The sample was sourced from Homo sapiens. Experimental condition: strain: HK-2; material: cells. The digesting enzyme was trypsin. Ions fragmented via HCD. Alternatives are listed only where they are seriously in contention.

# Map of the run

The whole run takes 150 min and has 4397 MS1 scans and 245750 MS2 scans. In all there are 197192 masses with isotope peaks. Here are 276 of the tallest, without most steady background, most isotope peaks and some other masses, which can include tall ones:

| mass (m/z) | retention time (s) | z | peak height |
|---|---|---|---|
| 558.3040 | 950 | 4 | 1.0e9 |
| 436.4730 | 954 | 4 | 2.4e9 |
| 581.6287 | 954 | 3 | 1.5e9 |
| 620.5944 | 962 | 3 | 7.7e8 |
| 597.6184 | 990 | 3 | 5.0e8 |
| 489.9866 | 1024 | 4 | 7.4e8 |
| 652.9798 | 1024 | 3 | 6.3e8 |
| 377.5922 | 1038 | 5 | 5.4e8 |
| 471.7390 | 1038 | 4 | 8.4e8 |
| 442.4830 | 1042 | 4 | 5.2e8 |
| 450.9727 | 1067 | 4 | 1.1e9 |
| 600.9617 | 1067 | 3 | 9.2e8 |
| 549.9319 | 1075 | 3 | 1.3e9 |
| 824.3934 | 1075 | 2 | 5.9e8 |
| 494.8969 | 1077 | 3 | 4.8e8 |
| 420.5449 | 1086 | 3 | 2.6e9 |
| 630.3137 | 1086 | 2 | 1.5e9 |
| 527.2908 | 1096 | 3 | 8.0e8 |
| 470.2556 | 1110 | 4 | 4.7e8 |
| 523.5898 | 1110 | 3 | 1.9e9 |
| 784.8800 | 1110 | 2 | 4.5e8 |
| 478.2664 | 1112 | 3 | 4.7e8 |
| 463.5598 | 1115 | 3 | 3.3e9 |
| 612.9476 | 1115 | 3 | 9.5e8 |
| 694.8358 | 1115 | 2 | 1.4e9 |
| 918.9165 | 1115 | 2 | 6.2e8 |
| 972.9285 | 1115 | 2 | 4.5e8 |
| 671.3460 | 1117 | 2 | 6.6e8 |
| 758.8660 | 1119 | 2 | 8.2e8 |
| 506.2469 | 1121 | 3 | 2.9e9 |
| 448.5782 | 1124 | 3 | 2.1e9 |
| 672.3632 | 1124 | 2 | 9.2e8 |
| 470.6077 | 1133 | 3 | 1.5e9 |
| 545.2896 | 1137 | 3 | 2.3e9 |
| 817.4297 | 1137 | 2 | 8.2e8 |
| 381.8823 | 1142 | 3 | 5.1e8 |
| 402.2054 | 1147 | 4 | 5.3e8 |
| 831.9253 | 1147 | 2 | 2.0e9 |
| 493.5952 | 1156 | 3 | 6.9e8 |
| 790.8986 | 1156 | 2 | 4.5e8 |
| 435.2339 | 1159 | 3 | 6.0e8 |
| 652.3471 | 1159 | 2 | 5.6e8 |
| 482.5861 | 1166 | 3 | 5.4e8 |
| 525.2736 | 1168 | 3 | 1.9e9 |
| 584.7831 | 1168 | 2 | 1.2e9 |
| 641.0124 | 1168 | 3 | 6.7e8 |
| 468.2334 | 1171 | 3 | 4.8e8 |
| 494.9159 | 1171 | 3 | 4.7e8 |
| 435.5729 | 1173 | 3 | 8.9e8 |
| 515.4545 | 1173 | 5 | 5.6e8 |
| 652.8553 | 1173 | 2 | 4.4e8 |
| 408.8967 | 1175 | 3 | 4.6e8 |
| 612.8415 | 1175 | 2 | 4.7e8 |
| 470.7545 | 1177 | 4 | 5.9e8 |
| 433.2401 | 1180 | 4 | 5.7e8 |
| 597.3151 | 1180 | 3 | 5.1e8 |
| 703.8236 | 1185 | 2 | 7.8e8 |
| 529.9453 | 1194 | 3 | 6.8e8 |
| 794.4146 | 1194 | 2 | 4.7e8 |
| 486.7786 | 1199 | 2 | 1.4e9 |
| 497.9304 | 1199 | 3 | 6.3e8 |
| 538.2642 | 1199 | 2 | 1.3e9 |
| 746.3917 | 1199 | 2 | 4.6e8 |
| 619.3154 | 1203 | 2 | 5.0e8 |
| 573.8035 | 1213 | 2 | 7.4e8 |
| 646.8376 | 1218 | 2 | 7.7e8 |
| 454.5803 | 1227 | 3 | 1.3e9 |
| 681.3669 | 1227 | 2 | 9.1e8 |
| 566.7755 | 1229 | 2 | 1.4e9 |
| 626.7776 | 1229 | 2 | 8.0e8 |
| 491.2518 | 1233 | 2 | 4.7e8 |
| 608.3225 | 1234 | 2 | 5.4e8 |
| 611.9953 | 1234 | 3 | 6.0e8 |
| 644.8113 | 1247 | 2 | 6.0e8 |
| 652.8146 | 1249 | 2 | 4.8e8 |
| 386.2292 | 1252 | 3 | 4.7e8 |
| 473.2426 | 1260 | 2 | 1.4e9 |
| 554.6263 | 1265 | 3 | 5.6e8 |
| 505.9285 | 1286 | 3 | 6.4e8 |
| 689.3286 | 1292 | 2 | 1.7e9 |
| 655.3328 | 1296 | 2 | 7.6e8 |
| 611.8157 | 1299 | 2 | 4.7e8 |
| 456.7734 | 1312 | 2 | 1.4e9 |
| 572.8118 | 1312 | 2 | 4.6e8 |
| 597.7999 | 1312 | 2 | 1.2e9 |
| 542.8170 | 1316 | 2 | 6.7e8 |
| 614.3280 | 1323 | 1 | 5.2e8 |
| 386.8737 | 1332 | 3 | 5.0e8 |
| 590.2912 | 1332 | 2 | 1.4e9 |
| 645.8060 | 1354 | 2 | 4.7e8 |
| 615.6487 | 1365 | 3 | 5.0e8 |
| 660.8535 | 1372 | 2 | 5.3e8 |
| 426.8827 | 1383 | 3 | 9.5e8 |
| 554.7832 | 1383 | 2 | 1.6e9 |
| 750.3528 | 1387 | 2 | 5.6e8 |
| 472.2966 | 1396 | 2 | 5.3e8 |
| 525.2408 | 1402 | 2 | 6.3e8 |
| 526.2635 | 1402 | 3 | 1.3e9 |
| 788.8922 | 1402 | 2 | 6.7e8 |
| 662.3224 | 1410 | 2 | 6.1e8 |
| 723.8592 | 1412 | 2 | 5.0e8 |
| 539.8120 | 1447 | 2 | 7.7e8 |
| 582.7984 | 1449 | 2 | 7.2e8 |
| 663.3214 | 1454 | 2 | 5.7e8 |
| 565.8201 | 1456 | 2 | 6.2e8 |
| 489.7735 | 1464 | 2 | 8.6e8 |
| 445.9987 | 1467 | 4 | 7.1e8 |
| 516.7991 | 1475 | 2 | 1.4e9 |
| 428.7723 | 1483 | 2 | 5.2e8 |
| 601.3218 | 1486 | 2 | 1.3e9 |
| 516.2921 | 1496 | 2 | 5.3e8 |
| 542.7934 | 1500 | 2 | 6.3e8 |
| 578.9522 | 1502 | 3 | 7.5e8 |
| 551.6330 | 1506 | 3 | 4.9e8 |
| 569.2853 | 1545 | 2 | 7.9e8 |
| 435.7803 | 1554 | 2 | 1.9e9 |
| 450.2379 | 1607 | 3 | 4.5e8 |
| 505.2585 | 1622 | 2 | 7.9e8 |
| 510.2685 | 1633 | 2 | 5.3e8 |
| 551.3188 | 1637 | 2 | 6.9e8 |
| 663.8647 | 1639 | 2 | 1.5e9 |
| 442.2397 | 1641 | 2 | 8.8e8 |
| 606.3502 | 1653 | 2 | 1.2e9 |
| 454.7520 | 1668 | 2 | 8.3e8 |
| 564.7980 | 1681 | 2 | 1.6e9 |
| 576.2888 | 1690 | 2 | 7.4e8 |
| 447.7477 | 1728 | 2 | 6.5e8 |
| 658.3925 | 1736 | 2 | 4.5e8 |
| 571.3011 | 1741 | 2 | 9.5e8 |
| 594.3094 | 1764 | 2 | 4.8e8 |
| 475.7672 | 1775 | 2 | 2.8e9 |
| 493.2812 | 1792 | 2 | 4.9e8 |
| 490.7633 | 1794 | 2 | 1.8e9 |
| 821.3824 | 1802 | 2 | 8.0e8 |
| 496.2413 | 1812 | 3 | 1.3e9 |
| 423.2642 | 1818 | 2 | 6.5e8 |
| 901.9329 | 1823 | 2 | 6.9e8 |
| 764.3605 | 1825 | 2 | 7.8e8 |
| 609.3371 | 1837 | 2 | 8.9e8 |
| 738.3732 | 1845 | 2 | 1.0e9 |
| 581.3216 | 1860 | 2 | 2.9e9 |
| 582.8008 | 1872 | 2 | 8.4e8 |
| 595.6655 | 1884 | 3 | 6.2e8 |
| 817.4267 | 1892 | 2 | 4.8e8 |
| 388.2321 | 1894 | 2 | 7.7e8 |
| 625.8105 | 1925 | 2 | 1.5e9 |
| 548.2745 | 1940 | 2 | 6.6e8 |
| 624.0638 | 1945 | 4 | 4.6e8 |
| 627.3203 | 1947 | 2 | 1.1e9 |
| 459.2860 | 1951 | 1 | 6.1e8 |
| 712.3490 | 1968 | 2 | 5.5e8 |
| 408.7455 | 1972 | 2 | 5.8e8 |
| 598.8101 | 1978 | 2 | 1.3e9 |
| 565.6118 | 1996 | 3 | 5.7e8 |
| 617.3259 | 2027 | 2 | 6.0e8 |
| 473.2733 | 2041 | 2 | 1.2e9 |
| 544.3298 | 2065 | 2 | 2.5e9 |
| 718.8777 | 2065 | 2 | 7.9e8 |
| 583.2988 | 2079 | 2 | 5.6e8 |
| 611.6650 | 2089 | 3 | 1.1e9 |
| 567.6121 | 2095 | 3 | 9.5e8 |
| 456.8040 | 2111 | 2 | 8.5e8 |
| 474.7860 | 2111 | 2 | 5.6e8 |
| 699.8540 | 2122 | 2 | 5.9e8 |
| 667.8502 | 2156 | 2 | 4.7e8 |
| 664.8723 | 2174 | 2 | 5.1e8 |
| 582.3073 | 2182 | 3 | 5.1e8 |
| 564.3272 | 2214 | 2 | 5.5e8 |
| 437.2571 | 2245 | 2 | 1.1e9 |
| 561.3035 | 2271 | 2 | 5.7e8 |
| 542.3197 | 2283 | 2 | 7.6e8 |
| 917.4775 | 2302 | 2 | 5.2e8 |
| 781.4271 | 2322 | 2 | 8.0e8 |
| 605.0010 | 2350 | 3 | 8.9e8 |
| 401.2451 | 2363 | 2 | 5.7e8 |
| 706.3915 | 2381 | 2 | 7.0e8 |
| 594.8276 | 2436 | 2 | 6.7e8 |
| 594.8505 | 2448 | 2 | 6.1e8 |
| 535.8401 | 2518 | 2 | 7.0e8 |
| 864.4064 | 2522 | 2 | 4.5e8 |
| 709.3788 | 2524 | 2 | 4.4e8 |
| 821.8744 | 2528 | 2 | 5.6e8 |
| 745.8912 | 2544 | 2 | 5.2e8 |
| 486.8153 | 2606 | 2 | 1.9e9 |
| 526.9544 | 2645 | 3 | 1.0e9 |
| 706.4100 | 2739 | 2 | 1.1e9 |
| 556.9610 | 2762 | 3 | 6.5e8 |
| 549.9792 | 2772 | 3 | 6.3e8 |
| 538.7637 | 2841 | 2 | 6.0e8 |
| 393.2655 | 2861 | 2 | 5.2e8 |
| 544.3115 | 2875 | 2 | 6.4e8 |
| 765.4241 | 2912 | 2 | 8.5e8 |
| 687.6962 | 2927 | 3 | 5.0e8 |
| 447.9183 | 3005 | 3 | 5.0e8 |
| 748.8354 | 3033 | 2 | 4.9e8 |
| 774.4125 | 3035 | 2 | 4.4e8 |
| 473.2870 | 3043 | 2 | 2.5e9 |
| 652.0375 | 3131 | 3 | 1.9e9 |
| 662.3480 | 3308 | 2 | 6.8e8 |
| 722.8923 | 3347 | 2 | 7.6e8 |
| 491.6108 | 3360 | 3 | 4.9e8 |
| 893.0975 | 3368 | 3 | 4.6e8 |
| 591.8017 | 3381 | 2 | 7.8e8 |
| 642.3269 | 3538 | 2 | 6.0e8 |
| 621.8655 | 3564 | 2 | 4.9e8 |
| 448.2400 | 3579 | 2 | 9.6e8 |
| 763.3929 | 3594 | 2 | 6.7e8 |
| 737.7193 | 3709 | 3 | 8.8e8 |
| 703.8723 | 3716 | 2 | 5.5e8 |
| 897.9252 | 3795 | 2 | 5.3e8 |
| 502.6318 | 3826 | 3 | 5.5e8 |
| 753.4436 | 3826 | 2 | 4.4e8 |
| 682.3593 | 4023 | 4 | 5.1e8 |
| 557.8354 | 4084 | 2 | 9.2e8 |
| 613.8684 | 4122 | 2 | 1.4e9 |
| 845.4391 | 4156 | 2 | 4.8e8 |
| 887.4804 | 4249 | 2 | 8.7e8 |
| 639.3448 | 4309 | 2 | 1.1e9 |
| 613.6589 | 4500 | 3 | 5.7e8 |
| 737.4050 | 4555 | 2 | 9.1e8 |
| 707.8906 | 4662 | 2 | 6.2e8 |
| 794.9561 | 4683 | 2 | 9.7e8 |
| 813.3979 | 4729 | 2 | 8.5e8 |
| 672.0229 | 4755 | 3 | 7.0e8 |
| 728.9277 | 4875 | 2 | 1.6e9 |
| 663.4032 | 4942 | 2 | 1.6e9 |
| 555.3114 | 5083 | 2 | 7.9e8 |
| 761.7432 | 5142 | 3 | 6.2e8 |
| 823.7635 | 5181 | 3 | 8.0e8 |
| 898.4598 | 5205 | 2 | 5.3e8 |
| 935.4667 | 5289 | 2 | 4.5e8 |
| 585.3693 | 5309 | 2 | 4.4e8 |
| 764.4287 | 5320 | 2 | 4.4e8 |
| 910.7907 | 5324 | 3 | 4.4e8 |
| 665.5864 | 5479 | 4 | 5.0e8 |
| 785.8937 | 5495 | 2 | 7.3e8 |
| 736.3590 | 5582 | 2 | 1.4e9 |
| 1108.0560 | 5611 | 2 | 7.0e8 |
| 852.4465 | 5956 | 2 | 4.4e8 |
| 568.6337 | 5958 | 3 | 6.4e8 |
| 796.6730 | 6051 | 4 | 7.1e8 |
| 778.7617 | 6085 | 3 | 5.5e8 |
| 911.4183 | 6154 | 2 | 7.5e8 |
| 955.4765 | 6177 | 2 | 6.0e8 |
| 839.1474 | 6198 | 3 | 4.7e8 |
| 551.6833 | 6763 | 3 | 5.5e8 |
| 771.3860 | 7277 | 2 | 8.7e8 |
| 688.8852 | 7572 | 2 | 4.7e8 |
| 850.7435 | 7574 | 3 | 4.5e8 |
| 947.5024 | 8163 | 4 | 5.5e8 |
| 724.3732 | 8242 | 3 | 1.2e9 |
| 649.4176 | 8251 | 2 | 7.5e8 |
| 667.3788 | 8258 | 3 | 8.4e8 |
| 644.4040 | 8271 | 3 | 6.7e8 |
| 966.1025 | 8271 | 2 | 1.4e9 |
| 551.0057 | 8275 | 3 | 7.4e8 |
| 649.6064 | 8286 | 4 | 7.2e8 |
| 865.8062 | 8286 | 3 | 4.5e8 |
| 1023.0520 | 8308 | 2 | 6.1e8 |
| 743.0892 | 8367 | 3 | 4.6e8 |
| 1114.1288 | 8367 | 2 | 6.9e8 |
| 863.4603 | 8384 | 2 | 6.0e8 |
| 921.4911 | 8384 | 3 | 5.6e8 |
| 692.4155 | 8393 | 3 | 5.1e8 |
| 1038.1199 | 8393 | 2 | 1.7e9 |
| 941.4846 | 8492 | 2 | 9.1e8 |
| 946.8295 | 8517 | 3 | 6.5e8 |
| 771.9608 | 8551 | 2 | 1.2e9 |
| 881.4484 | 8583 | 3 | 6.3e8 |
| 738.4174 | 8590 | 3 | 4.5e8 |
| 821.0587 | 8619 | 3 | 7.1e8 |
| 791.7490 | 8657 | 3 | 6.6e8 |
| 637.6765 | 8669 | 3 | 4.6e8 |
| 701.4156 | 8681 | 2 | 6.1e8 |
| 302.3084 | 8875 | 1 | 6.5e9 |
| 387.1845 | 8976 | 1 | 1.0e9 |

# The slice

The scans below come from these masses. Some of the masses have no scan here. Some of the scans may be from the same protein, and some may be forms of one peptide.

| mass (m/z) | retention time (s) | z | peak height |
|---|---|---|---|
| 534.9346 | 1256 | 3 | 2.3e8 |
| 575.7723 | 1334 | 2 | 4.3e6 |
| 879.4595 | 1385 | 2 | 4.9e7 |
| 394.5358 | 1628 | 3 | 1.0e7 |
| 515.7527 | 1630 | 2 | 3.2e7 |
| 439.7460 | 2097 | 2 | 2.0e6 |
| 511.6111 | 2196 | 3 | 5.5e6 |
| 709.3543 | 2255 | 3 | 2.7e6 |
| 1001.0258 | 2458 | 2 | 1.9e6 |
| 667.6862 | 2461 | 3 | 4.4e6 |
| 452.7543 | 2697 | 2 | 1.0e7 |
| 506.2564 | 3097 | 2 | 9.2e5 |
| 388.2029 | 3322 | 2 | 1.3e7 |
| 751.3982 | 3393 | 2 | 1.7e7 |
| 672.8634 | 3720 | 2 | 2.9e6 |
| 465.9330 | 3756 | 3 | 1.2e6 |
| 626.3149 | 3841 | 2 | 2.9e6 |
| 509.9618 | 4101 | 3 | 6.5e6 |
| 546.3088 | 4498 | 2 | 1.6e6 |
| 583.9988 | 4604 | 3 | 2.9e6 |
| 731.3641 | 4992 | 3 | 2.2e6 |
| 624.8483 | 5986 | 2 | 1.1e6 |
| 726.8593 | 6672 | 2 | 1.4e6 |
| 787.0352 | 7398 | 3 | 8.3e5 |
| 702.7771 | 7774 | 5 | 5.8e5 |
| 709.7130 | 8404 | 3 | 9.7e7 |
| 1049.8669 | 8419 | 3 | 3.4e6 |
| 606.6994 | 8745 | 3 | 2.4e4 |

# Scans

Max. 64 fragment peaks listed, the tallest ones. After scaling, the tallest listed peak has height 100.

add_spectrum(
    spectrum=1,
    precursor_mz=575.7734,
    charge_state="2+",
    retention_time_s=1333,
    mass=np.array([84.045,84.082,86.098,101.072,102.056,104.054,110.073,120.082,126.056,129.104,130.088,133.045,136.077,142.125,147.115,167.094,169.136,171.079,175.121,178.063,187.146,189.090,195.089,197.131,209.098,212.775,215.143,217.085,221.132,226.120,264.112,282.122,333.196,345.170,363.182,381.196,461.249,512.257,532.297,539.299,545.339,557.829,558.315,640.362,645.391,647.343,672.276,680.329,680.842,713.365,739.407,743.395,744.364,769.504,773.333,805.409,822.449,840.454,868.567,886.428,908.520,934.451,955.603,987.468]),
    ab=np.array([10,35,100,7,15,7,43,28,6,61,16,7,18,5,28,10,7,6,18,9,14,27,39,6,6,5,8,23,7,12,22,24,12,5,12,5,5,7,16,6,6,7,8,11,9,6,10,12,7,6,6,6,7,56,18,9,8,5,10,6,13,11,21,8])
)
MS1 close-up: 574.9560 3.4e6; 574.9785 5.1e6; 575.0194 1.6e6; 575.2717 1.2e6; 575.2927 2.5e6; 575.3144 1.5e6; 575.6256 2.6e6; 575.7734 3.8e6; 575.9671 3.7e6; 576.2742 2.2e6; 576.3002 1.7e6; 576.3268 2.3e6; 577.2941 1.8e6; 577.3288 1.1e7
Match: SEEC(+57.02)IAQWK - 99%
Explained peaks: 86.098 is Imm-L/I, 129.104 is y(1)-H2O, 84.082 is Imm-K-NH3, 147.115 is y(1), 189.090 is a(2), 217.085 is b(2), 130.088 is y(1)-NH3, 532.297 is y(4), 102.056 is Imm-E, 333.196 is y(2), 934.451 is y(7), 84.045 is Imm-E-H2O, 672.276 is b(6)-H2O, 805.409 is y(6), 645.391 is y(5), 101.072 is Imm-Q, 133.045 is Imm-C(cam), 461.249 is y(3)

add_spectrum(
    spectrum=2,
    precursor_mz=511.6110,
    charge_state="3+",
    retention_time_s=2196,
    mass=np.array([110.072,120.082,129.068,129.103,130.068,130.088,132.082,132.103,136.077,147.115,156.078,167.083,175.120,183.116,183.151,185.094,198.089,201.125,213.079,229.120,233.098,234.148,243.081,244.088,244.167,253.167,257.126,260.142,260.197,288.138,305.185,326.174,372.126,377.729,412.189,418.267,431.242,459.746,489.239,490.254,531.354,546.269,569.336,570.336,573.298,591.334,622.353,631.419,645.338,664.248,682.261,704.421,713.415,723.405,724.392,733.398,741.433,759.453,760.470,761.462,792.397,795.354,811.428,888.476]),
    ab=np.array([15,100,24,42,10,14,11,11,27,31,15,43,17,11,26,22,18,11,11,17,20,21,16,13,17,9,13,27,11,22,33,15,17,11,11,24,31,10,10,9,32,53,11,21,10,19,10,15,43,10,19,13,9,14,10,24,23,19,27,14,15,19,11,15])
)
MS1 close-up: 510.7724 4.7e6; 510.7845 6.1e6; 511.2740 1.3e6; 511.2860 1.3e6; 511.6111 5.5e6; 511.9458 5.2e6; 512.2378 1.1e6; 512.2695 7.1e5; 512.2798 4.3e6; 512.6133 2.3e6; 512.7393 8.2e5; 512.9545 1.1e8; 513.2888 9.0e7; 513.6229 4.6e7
Match: IRPWSTFVDQQR - 90%
Explained peaks: 120.082 is Imm-F, 546.269 is y(4), 645.338 is y(5), 431.242 is y(3), 175.120 is y(1), 792.397 is y(6), 888.476 is b(7), 723.405 is b(6)-H2O, 622.353 is b(5)-H2O, 724.392 is b(6)-NH3, 253.167 is b(2)-NH3

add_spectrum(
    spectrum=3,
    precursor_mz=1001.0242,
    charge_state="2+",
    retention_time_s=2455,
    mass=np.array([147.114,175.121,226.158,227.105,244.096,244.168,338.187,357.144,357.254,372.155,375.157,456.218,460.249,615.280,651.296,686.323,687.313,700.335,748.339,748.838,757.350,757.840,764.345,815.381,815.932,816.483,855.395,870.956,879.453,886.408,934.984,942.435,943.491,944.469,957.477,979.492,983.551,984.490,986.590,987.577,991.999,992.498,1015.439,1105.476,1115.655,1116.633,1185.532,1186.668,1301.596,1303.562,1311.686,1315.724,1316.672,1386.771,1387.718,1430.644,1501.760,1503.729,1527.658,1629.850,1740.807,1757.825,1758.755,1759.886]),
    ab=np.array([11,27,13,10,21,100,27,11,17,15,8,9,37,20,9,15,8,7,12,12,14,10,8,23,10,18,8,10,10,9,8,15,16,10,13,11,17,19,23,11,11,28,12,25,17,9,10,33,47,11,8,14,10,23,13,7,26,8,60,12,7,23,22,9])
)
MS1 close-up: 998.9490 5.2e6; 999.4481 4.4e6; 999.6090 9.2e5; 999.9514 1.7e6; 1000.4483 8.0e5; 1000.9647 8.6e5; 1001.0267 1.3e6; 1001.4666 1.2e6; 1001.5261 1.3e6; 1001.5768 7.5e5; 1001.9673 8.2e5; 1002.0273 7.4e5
Match: DQQKDAEAEGLSGTTLLPK - 99%
Explained peaks: 244.168 is y(2), 1186.668 is y(12), 992.498 is prec-NH3^2, 1501.760 is y(15), 1757.825 is b(17), 986.590 is y(10), 1386.771 is y(14), 244.096 is b(2), 615.280 is b(5), 816.483 is y(8), 357.254 is y(3), 1115.655 is y(11), 943.491 is y(18)^2, 372.155 is b(3), 686.323 is b(6), 1315.724 is y(13), 757.350 is b(15)-H2O^2, 226.158 is y(2)-H2O, 1015.439 is b(9), 1629.850 is y(16), 147.114 is y(1), 991.999 is prec-H2O^2, 879.453 is y(17)^2, 1185.532 is b(11), 870.956 is y(17)-NH3^2, 757.840 is b(15)-NH3^2, 886.408 is b(8), 934.984 is y(18)-NH3^2, 1430.644 is b(14), 1740.807 is b(17)-NH3

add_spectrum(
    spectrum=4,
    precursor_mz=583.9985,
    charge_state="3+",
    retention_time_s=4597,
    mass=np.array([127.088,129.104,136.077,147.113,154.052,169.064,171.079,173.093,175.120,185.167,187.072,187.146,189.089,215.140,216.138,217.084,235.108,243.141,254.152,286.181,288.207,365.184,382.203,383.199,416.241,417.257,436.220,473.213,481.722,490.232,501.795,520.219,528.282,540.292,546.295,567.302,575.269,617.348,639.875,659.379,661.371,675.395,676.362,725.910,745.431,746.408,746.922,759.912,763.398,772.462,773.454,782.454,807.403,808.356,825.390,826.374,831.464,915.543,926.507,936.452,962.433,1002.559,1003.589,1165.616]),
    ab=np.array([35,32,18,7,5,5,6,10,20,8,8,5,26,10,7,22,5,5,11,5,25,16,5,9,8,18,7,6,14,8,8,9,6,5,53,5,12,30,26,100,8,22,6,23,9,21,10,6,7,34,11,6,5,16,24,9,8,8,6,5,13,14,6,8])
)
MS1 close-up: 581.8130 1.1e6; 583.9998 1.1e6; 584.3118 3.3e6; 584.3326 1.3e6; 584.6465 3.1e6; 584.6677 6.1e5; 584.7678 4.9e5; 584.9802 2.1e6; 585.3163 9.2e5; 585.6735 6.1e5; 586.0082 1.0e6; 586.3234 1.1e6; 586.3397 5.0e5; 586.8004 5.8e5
Match: EGITALYSGLKPTMIR - 99%
Explained peaks: 617.348 is y(5), 639.875 is y(11)^2, 288.207 is y(2), 725.910 is y(13)^2, 675.395 is y(12)^2, 175.120 is y(1), 136.077 is Imm-Y, 1002.559 is y(9), 773.454 is y(14)-H2O^2, 745.431 is y(6), 383.199 is b(4)-H2O, 187.072 is b(2), 501.795 is y(9)^2, 915.543 is y(8), 782.454 is y(14)^2, 169.064 is b(2)-H2O

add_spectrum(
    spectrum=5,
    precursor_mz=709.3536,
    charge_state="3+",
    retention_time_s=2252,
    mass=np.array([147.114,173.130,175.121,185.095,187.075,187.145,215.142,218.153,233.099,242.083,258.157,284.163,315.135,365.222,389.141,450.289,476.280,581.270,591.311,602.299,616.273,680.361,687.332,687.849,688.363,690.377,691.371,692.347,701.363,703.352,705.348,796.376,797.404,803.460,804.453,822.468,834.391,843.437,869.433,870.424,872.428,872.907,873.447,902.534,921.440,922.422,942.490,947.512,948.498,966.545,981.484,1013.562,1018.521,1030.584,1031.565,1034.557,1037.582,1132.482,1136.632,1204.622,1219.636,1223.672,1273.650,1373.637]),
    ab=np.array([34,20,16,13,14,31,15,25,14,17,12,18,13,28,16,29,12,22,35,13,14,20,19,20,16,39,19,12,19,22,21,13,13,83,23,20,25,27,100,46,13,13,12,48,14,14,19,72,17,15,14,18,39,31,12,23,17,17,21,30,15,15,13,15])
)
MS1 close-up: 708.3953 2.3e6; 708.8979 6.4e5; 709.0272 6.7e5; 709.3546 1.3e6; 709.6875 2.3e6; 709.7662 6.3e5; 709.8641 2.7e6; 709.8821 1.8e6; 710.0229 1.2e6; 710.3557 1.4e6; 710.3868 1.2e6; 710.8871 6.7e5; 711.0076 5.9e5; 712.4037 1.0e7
Match: EMKPGFYHGHVSYLDFAK - 90%
Explained peaks: 869.433 is y(15)^2, 147.114 is y(1), 365.222 is y(3), 843.437 is y(7), 218.153 is y(2), 703.352 is prec-H2O^3, 233.099 is a(2), 1273.650 is y(11), 872.907 is b(15)-NH3^2

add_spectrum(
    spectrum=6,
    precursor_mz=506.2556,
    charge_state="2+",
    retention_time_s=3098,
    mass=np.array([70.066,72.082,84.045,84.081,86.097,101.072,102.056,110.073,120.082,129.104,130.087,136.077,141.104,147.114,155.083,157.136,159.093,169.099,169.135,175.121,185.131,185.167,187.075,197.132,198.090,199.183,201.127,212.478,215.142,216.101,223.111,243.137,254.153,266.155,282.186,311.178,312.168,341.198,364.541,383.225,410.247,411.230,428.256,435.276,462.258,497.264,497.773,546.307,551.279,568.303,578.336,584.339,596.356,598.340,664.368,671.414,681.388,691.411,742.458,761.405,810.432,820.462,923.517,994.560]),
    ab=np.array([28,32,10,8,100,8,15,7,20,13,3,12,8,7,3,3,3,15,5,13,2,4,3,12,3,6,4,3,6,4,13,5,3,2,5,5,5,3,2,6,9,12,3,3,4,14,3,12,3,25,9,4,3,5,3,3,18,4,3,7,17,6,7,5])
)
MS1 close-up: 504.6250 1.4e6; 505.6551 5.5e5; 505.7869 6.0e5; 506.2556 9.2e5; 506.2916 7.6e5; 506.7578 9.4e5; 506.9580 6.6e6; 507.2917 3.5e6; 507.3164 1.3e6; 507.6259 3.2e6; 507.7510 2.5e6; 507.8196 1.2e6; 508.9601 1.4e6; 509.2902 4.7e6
Match: SYYYFLR - 50%; another sequence or form - 50%
Explained peaks: 86.097 is Imm-L/I, 120.082 is Imm-F, 175.121 is y(1), 223.111 is a(2), 136.077 is Imm-Y, 761.405 is y(5), 598.340 is y(4), 435.276 is y(3)

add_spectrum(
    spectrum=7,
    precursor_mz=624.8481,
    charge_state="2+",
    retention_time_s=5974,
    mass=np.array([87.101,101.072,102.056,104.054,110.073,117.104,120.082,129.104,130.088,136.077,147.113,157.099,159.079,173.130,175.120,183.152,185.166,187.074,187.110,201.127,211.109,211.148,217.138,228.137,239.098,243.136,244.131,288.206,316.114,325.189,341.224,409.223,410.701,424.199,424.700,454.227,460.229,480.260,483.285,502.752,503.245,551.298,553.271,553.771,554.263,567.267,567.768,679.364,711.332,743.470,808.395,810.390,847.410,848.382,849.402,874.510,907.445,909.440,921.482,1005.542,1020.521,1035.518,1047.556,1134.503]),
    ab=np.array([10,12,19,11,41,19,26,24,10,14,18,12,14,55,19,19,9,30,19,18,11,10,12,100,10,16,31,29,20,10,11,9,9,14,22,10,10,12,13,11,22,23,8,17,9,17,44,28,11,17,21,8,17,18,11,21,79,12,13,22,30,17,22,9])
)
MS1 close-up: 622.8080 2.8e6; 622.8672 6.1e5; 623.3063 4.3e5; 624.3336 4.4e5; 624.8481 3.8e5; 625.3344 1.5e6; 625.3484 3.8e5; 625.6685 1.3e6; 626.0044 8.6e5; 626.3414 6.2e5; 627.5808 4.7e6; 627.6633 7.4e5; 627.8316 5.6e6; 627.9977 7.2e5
Match: SGVMMLQLLEK - 75%; another sequence or form - 25%
Explained peaks: 244.131 is b(3), 129.104 is y(1)-H2O, 1005.542 is y(8), 874.510 is y(7), 102.056 is Imm-E, 147.113 is y(1), 743.470 is y(6), 101.072 is Imm-Q, 104.054 is Imm-M, 130.088 is y(1)-NH3

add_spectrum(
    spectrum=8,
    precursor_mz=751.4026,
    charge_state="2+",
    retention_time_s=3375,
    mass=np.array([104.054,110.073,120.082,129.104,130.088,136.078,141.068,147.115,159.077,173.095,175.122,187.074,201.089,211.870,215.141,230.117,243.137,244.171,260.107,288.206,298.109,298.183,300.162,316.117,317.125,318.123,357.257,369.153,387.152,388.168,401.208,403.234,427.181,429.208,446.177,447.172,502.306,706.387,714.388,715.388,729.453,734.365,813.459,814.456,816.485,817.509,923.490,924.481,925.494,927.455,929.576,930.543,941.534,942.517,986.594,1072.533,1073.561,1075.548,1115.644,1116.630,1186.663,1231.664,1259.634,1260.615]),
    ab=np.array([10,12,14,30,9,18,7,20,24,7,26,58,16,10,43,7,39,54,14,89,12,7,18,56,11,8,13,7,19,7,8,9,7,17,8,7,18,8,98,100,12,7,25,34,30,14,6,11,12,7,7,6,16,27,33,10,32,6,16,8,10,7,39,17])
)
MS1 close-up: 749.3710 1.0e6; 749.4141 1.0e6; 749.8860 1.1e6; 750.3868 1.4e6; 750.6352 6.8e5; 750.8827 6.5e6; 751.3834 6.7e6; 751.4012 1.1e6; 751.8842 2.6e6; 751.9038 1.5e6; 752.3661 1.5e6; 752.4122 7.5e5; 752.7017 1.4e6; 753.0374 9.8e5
Relative to scan 3, the neutral mass is about 499.24 Da lighter. Shared peaks include that scan's y(1), y(2), y(3), y(8), y(10), y(11) and y(12). Moved by the same mass: that scan's b(6) to 187.074 (b(2) here).
Match: DAEAEGLSGTTLLPK - 99%
Explained peaks: 187.074 is b(2), 316.117 is b(3), 244.171 is y(2), 986.594 is y(10), 129.104 is y(1)-H2O, 816.485 is y(8), 159.077 is a(2), 147.115 is y(1), 387.152 is b(4), 1115.644 is y(11), 357.257 is y(3), 729.453 is y(7), 298.109 is b(3)-H2O, 1186.663 is y(12), 130.088 is y(1)-NH3, 929.576 is y(9)
Likely co-fragmented peptide: IEGEMQVPDVDIR/2 at m/z 750.88, with 175.122 is y(1), 243.137 is b(2), 288.206 is y(2), 403.234 is y(3), 502.306 is y(4), 714.388 is y(6), 813.459 is y(7)

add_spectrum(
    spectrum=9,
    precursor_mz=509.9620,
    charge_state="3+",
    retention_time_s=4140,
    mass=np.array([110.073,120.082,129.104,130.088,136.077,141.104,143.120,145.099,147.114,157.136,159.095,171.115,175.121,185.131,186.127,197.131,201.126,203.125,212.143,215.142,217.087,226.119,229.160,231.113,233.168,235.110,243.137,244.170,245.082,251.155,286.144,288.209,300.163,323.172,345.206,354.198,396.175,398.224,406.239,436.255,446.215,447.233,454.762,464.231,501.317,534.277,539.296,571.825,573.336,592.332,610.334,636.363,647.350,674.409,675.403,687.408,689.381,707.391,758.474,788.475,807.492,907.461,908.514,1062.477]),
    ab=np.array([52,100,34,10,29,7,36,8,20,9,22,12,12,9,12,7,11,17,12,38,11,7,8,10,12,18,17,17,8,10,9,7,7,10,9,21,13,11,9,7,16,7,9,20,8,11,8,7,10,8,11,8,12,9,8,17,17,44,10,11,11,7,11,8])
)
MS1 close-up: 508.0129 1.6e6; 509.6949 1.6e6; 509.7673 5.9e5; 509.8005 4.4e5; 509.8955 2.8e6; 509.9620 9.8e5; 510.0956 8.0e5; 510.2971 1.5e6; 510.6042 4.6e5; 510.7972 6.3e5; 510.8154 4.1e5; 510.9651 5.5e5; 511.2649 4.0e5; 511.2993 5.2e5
Match: no peptide assigned

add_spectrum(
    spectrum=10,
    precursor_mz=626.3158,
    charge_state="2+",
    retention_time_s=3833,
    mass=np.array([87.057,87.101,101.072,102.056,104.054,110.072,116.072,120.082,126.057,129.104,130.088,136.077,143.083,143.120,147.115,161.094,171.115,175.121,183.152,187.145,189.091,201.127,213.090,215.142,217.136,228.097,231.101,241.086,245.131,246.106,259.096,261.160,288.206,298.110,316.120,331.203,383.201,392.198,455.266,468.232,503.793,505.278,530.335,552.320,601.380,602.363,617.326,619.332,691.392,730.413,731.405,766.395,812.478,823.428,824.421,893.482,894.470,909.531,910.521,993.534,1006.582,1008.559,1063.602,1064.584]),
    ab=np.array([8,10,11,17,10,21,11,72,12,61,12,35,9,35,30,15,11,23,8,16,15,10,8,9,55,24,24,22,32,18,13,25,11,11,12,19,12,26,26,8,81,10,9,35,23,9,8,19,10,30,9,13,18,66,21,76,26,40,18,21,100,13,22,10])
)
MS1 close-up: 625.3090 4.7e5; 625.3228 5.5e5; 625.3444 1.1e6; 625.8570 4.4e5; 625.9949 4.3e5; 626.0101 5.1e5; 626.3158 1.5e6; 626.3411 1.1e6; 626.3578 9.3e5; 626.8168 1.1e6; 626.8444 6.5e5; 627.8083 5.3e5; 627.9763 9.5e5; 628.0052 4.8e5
Match: EEGLGFNIMGGK - 99%
Explained peaks: 120.082 is Imm-F, 823.428 is y(8), 129.104 is y(1)-H2O, 147.115 is y(1), 392.198 is y(4), 261.160 is y(3), 231.101 is a(2), 241.086 is b(2)-H2O, 993.534 is y(10), 619.332 is y(6), 102.056 is a(1), 259.096 is b(2), 766.395 is y(7), 316.120 is b(3), 130.088 is y(1)-NH3, 298.110 is b(3)-H2O, 505.278 is y(5), 104.054 is Imm-M, 87.057 is Imm-N

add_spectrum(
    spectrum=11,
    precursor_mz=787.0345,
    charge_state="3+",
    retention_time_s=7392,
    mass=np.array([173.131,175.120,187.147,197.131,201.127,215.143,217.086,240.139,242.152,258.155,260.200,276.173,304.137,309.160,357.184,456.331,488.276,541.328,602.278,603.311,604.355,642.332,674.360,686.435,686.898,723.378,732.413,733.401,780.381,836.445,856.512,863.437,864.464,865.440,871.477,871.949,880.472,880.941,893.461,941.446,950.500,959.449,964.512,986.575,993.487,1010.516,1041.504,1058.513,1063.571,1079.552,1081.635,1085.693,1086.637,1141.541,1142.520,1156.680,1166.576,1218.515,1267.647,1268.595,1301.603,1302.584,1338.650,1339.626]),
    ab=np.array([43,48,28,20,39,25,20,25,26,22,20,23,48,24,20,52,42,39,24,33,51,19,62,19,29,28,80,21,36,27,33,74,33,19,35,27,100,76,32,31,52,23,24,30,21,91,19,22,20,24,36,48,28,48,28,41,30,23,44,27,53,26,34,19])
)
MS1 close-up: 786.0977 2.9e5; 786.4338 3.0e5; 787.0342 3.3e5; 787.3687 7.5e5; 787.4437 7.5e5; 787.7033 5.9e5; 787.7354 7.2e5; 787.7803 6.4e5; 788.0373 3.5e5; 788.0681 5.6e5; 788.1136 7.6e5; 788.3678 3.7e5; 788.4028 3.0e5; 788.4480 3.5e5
Match: SLGTPEDGMAVC(+57.02)MFMQNTLTR - 90%
Explained peaks: 1010.516 is y(8), 732.413 is y(6), 863.437 is y(7), 1301.603 is y(10), 604.355 is y(5), 175.120 is y(1), 1141.541 is y(9), 173.131 is a(2), 201.127 is b(2), 240.139 is b(3)-H2O, 276.173 is y(2), 1218.515 is b(12), 258.155 is y(2)-H2O, 993.487 is y(8)-NH3

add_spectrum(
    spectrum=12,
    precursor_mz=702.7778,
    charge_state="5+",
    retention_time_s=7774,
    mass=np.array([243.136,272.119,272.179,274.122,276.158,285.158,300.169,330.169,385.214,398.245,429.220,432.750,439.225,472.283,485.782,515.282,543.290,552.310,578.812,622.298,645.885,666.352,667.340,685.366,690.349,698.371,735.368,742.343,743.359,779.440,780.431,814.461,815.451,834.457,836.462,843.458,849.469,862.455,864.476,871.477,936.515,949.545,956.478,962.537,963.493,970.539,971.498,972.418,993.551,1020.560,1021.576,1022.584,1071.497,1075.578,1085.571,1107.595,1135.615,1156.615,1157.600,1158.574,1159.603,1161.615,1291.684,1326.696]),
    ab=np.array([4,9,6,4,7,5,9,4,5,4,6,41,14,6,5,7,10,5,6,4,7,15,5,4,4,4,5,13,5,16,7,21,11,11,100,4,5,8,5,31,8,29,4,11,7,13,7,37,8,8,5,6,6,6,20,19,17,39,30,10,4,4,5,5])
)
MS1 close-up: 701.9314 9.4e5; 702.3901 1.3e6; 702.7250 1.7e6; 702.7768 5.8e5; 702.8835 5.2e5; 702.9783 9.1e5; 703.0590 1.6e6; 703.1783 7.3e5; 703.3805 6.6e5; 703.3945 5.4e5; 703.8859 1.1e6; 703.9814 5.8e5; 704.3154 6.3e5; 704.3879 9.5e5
Match: no peptide assigned

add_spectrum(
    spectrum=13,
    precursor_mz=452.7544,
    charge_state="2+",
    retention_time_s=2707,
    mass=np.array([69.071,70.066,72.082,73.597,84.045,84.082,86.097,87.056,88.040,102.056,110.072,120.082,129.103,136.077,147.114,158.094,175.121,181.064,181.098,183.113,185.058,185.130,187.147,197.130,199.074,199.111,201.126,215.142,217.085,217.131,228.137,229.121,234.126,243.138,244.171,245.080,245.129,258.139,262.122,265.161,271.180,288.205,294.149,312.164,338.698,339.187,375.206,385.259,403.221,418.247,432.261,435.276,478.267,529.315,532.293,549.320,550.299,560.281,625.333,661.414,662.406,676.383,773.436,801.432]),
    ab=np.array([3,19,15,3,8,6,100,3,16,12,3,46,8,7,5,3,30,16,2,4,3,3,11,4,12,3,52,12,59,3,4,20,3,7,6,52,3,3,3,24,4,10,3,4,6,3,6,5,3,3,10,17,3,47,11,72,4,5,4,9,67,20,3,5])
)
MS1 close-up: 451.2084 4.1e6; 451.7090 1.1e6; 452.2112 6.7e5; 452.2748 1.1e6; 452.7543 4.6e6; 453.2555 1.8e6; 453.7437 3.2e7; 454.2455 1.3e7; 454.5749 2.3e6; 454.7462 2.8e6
Match: no peptide assigned

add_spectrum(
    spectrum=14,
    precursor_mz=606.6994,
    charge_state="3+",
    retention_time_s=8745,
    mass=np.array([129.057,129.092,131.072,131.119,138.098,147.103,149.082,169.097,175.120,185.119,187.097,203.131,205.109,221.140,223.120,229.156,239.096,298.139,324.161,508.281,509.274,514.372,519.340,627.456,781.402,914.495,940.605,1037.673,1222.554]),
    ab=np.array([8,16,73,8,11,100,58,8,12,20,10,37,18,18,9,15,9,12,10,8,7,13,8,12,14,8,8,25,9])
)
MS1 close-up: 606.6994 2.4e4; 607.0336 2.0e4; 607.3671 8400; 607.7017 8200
Match: LC(+57.02)PPELAPAELLLLLR - 90%
Explained peaks: 1037.673 is y(9), 514.372 is y(4), 627.456 is y(5), 175.120 is y(1), 519.340 is y(9)^2

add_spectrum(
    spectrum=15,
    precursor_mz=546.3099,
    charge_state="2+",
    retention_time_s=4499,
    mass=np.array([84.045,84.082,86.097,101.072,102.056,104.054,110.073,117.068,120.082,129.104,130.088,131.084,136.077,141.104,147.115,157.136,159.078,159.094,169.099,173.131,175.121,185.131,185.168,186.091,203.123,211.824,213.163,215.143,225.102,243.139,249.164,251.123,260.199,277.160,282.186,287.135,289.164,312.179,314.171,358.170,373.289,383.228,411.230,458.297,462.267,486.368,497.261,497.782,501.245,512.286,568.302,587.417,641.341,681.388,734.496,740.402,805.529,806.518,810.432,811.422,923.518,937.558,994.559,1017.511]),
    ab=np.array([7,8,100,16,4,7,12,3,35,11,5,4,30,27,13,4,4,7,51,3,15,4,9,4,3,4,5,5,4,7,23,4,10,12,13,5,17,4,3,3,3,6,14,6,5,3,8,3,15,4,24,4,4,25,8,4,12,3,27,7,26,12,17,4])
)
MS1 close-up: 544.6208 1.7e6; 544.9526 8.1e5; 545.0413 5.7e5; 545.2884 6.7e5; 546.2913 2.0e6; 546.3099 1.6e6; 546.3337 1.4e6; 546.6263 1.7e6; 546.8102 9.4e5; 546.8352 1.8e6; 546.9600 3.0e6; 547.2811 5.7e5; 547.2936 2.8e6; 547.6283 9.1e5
Match: no confident match

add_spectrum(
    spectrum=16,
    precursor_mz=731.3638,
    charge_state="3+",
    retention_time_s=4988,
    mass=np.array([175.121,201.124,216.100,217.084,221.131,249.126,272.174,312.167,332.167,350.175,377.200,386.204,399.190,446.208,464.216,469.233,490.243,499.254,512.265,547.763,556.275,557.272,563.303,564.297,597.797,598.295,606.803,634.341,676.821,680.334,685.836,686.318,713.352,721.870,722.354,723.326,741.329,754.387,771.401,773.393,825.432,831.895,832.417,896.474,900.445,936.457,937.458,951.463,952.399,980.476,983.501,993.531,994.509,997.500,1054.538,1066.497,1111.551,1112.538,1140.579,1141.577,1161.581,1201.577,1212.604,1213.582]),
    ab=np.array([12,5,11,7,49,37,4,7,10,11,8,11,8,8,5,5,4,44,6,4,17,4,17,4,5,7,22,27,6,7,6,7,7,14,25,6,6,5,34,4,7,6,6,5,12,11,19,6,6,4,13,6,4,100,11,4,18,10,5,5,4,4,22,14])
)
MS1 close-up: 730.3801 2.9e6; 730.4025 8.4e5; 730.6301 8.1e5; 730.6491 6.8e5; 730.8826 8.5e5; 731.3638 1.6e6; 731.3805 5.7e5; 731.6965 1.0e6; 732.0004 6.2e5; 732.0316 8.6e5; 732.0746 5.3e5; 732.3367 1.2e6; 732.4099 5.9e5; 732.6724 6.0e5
Match: DTLSIASTDSFASAAELAEHR - 90%
Explained peaks: 771.401 is b(8)-H2O, 983.501 is y(9), 175.121 is y(1), 1054.538 is y(10), 399.190 is b(4)-H2O, 217.084 is b(2), 825.432 is y(7), 831.895 is y(16)^2, 512.265 is y(4), 896.474 is y(8), 754.387 is y(6)

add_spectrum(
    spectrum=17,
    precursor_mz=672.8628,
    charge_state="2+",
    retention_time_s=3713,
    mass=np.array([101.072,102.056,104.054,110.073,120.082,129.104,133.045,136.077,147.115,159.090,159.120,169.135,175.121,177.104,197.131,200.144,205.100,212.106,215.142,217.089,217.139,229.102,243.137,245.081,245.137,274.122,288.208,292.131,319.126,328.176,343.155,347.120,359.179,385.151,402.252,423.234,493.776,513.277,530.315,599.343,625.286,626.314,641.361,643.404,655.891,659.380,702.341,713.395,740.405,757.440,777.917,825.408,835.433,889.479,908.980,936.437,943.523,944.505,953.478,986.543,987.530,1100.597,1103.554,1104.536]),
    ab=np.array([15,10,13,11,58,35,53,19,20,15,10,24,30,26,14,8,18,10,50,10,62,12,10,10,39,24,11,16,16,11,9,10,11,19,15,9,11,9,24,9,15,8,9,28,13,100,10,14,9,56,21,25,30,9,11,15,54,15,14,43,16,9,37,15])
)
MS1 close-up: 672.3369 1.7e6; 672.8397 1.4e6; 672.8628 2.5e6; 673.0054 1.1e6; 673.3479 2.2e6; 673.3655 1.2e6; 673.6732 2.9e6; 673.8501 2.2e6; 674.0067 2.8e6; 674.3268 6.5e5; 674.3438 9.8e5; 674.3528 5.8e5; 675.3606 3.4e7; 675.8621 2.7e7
Match: LMNPMVPGLTGSK - 99%
Explained peaks: 659.380 is y(7), 217.139 is a(2), 986.543 is y(10), 245.137 is b(2), 129.104 is y(1)-H2O, 147.115 is y(1), 104.054 is Imm-M, 359.179 is b(3), 493.776 is y(10)^2, 328.176 is PMV internal, 1100.597 is y(11), 641.361 is y(7)-H2O

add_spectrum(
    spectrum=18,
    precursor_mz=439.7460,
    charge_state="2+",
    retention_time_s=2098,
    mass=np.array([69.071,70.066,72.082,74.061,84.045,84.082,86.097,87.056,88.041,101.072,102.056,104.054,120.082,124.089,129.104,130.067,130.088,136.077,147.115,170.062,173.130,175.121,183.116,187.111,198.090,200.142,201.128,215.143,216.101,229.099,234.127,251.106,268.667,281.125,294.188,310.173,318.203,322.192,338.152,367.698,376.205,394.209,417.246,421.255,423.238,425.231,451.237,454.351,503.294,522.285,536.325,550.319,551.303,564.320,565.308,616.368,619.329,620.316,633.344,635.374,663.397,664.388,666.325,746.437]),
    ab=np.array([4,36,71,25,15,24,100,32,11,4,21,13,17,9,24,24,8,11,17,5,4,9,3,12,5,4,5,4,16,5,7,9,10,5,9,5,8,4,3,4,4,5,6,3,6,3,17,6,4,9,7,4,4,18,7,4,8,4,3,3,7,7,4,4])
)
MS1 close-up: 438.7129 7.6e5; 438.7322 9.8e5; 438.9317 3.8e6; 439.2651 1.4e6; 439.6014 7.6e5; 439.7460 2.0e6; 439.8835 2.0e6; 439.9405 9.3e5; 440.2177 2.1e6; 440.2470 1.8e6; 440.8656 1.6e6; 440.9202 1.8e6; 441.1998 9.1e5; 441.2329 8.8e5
Match: QSVLEFR - 75%; another sequence or form - 25%
Explained peaks: 86.097 is Imm-L/I, 72.082 is Imm-V, 102.056 is Imm-E, 564.320 is y(4), 451.237 is y(3), 120.082 is Imm-F, 216.101 is b(2), 84.045 is Imm-E-H2O, 175.121 is y(1), 663.397 is y(5), 198.090 is b(2)-H2O, 322.192 is y(2), 101.072 is a(1)

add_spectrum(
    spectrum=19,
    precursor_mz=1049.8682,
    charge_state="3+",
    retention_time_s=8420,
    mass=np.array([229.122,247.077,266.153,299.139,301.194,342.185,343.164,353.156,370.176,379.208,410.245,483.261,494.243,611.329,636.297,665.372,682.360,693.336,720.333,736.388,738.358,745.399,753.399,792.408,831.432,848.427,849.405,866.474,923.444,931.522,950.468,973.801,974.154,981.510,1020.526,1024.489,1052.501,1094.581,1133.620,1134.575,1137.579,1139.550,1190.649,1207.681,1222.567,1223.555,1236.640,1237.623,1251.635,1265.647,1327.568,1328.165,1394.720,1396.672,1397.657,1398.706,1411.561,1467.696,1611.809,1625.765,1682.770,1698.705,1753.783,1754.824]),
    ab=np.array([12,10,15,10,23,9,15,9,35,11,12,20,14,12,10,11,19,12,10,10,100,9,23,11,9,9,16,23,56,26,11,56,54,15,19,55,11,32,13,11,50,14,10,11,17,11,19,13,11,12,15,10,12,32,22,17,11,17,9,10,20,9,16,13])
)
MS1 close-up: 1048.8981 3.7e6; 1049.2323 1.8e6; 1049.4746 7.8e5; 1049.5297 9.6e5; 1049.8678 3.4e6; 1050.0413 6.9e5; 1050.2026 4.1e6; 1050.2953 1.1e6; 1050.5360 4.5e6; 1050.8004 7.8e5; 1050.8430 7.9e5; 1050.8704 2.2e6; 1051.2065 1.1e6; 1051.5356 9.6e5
Match: SNPAIQAAIDLTAGAAGGTAC(+57.02)VLTGQPFDTMK - 99%
Explained peaks: 738.358 is y(6), 923.444 is y(8), 1024.489 is y(9), 1137.579 is y(10), 370.176 is b(4), 1396.672 is y(12), 1094.581 is b(11), 753.399 is b(8), 866.474 is b(9), 483.261 is b(5), 1682.770 is y(16), 1236.640 is y(11), 682.360 is b(7), 1467.696 is y(13), 849.405 is y(7)-NH3, 981.510 is b(10), 410.245 is PAIQ internal, 1394.720 is b(15), 229.122 is ID internal, 611.329 is b(6), 379.208 is y(3), 720.333 is y(6)-H2O, 1625.765 is y(15), 299.139 is b(3), 353.156 is b(4)-NH3

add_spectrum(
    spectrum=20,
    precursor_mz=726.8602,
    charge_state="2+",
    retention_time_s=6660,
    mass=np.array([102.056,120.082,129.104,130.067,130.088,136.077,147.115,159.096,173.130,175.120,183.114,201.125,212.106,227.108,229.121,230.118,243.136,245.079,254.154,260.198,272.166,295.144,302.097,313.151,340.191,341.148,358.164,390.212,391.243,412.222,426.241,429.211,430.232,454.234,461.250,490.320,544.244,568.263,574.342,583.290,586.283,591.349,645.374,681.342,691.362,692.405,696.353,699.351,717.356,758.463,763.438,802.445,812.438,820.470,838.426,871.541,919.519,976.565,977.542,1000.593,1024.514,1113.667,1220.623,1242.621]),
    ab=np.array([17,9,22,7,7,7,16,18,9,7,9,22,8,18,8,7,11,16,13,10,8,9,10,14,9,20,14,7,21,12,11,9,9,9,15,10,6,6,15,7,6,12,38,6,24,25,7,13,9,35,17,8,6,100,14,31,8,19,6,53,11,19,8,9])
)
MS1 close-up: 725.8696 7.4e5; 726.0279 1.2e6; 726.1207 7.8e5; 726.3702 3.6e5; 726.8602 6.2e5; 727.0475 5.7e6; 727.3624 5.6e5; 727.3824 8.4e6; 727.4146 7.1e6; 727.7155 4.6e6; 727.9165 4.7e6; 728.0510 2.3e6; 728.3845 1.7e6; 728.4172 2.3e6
Match: DLEAWFPGSGAFR - 85%; another sequence or form - 15%
Explained peaks: 691.362 is y(7), 201.125 is a(2), 159.096 is Imm-W, 102.056 is Imm-E, 358.164 is b(3), 838.426 is y(8), 1024.514 is y(9), 120.082 is Imm-F, 229.121 is b(2), 175.120 is y(1)

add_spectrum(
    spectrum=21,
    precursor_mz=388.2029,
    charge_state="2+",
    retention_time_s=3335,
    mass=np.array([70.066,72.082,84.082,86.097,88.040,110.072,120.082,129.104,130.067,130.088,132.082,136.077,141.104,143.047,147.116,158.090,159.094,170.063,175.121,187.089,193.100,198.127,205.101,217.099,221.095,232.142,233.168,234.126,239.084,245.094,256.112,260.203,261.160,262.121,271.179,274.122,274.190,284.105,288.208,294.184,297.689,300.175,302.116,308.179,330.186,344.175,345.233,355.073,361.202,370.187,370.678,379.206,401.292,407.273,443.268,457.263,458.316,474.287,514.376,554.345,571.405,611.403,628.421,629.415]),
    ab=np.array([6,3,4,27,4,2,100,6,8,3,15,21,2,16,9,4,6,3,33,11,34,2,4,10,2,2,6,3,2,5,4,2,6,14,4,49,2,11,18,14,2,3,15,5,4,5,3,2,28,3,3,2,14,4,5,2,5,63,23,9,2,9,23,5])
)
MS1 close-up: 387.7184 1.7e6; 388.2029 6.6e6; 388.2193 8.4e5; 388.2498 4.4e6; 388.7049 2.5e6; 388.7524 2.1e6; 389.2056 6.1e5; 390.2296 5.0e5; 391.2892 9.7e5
Match: no reliable match

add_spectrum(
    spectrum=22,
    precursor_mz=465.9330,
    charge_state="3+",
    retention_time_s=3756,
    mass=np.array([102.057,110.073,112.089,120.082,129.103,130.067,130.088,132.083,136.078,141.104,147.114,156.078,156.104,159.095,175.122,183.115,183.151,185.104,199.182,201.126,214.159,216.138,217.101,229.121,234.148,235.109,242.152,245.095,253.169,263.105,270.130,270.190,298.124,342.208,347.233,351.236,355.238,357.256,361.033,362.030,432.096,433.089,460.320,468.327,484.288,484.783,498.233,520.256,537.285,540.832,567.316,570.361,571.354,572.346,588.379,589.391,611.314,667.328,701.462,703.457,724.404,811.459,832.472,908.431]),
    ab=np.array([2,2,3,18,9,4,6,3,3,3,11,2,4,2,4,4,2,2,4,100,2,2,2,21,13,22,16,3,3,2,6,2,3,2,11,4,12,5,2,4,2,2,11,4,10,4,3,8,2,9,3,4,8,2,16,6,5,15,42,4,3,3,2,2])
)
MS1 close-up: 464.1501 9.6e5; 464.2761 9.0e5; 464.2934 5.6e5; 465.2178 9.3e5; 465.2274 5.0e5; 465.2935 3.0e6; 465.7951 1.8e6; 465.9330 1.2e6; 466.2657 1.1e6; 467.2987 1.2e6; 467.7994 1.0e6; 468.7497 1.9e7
Match: EWLRPEDLPIK - 85%; another sequence or form - 15%
Explained peaks: 147.114 is y(1), 484.288 is y(8)^2, 129.103 is y(1)-H2O, 540.832 is y(9)^2, 520.256 is b(8)^2, 130.088 is y(1)-NH3, 357.256 is y(3), 811.459 is y(7), 298.124 is b(2)-H2O, 567.316 is b(4)-H2O, 112.089 is Imm-R-NH3, 102.057 is a(1), 159.095 is Imm-W, 908.431 is b(7)-H2O

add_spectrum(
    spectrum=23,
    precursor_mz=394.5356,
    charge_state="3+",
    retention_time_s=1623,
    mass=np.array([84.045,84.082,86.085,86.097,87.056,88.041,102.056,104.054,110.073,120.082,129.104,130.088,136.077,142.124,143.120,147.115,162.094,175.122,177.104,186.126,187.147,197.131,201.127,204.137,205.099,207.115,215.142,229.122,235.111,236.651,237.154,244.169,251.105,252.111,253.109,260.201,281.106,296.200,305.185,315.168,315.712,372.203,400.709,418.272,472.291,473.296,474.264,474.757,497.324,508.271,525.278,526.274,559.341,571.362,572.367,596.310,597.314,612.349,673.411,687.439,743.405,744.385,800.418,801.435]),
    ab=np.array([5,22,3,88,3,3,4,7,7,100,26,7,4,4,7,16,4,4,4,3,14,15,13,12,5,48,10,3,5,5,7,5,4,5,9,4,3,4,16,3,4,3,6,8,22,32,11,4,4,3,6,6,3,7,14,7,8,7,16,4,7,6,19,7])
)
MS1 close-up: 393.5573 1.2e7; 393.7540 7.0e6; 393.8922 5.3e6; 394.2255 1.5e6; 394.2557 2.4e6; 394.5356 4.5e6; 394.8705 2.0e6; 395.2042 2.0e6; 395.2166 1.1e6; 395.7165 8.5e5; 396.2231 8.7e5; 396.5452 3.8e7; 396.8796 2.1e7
Match: SFFGMDRPPK - 95%
Explained peaks: 120.082 is Imm-F, 207.115 is a(2), 129.104 is y(1)-H2O, 84.082 is Imm-K-NH3, 800.418 is y(7), 147.115 is y(1), 104.054 is Imm-M, 612.349 is y(5), 743.405 is y(6), 130.088 is y(1)-NH3, 400.709 is y(7)^2, 244.169 is y(2), 235.111 is b(2), 497.324 is y(4), 372.203 is y(6)^2, 88.041 is Imm-D

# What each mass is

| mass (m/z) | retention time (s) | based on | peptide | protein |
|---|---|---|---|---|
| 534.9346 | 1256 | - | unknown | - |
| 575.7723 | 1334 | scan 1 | SEEC(+57.02)IAQWK | YARS1 |
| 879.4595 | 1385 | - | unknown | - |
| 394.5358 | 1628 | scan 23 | SFFGMDRPPK | POFUT1 |
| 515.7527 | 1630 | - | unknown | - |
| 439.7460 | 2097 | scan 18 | QSVLEFR (uncertain) | TTN, if the peptide is right |
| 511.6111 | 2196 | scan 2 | IRPWSTFVDQQR | RABAC1 |
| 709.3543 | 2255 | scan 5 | EMKPGFYHGHVSYLDFAK | HS2ST1 |
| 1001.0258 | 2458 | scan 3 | DQQKDAEAEGLSGTTLLPK | RABAC1 |
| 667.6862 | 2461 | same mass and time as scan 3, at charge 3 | DQQKDAEAEGLSGTTLLPK | RABAC1 |
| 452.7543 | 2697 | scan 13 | unknown | - |
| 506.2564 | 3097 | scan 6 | SYYYFLR (uncertain) | HS2ST1, if the peptide is right |
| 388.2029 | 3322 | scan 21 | unknown | - |
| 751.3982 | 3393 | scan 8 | DAEAEGLSGTTLLPK | RABAC1 |
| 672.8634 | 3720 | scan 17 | LMNPMVPGLTGSK | YARS1 |
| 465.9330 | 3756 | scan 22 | EWLRPEDLPIK | SARS1 |
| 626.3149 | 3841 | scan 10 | EEGLGFNIMGGK | LIN7C |
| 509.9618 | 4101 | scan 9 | unknown | - |
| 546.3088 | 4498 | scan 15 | unknown | - |
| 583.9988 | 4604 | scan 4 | EGITALYSGLKPTMIR | SLC25A15 |
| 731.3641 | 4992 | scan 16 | DTLSIASTDSFASAAELAEHR | MIGA1 |
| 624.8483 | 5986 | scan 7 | SGVMMLQLLEK (uncertain) | ECHDC1, if the peptide is right |
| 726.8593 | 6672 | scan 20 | DLEAWFPGSGAFR | SARS1 |
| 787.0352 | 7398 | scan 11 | SLGTPEDGMAVC(+57.02)MFMQNTLTR | ECHDC1 |
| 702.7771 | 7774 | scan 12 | unknown | - |
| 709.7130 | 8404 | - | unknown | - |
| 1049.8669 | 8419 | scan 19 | SNPAIQAAIDLTAGAAGGTAC(+57.02)VLTGQPFDTMK | SLC25A15 |
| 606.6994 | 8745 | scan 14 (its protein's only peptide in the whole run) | LC(+57.02)PPELAPAELLLLLR | HPS6 (rests on one peptide) |

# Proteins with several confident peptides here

- Scans 1 and 17: 2 peptides of Tyrosine--tRNA ligase, cytoplasmic (YARS1, P54577). These scans cover residues 210-222 and 498-506 of its 528 residues.
- Scans 2, 3 and 8: 3 peptides of Prenylated Rab acceptor protein 1 (RABAC1, Q9UI14). These scans cover residues 6-24 and 42-53 of its 185 residues.
- Scans 4 and 19: 2 peptides of Mitochondrial ornithine transporter 1 (SLC25A15, Q9Y619). These scans cover residues 3-34 and 260-275 of its 301 residues.
- Scans 20 and 22: 2 peptides of Serine--tRNA ligase, cytoplasmic (SARS1, P49591). These scans cover residues 283-293 and 378-390 of its 514 residues.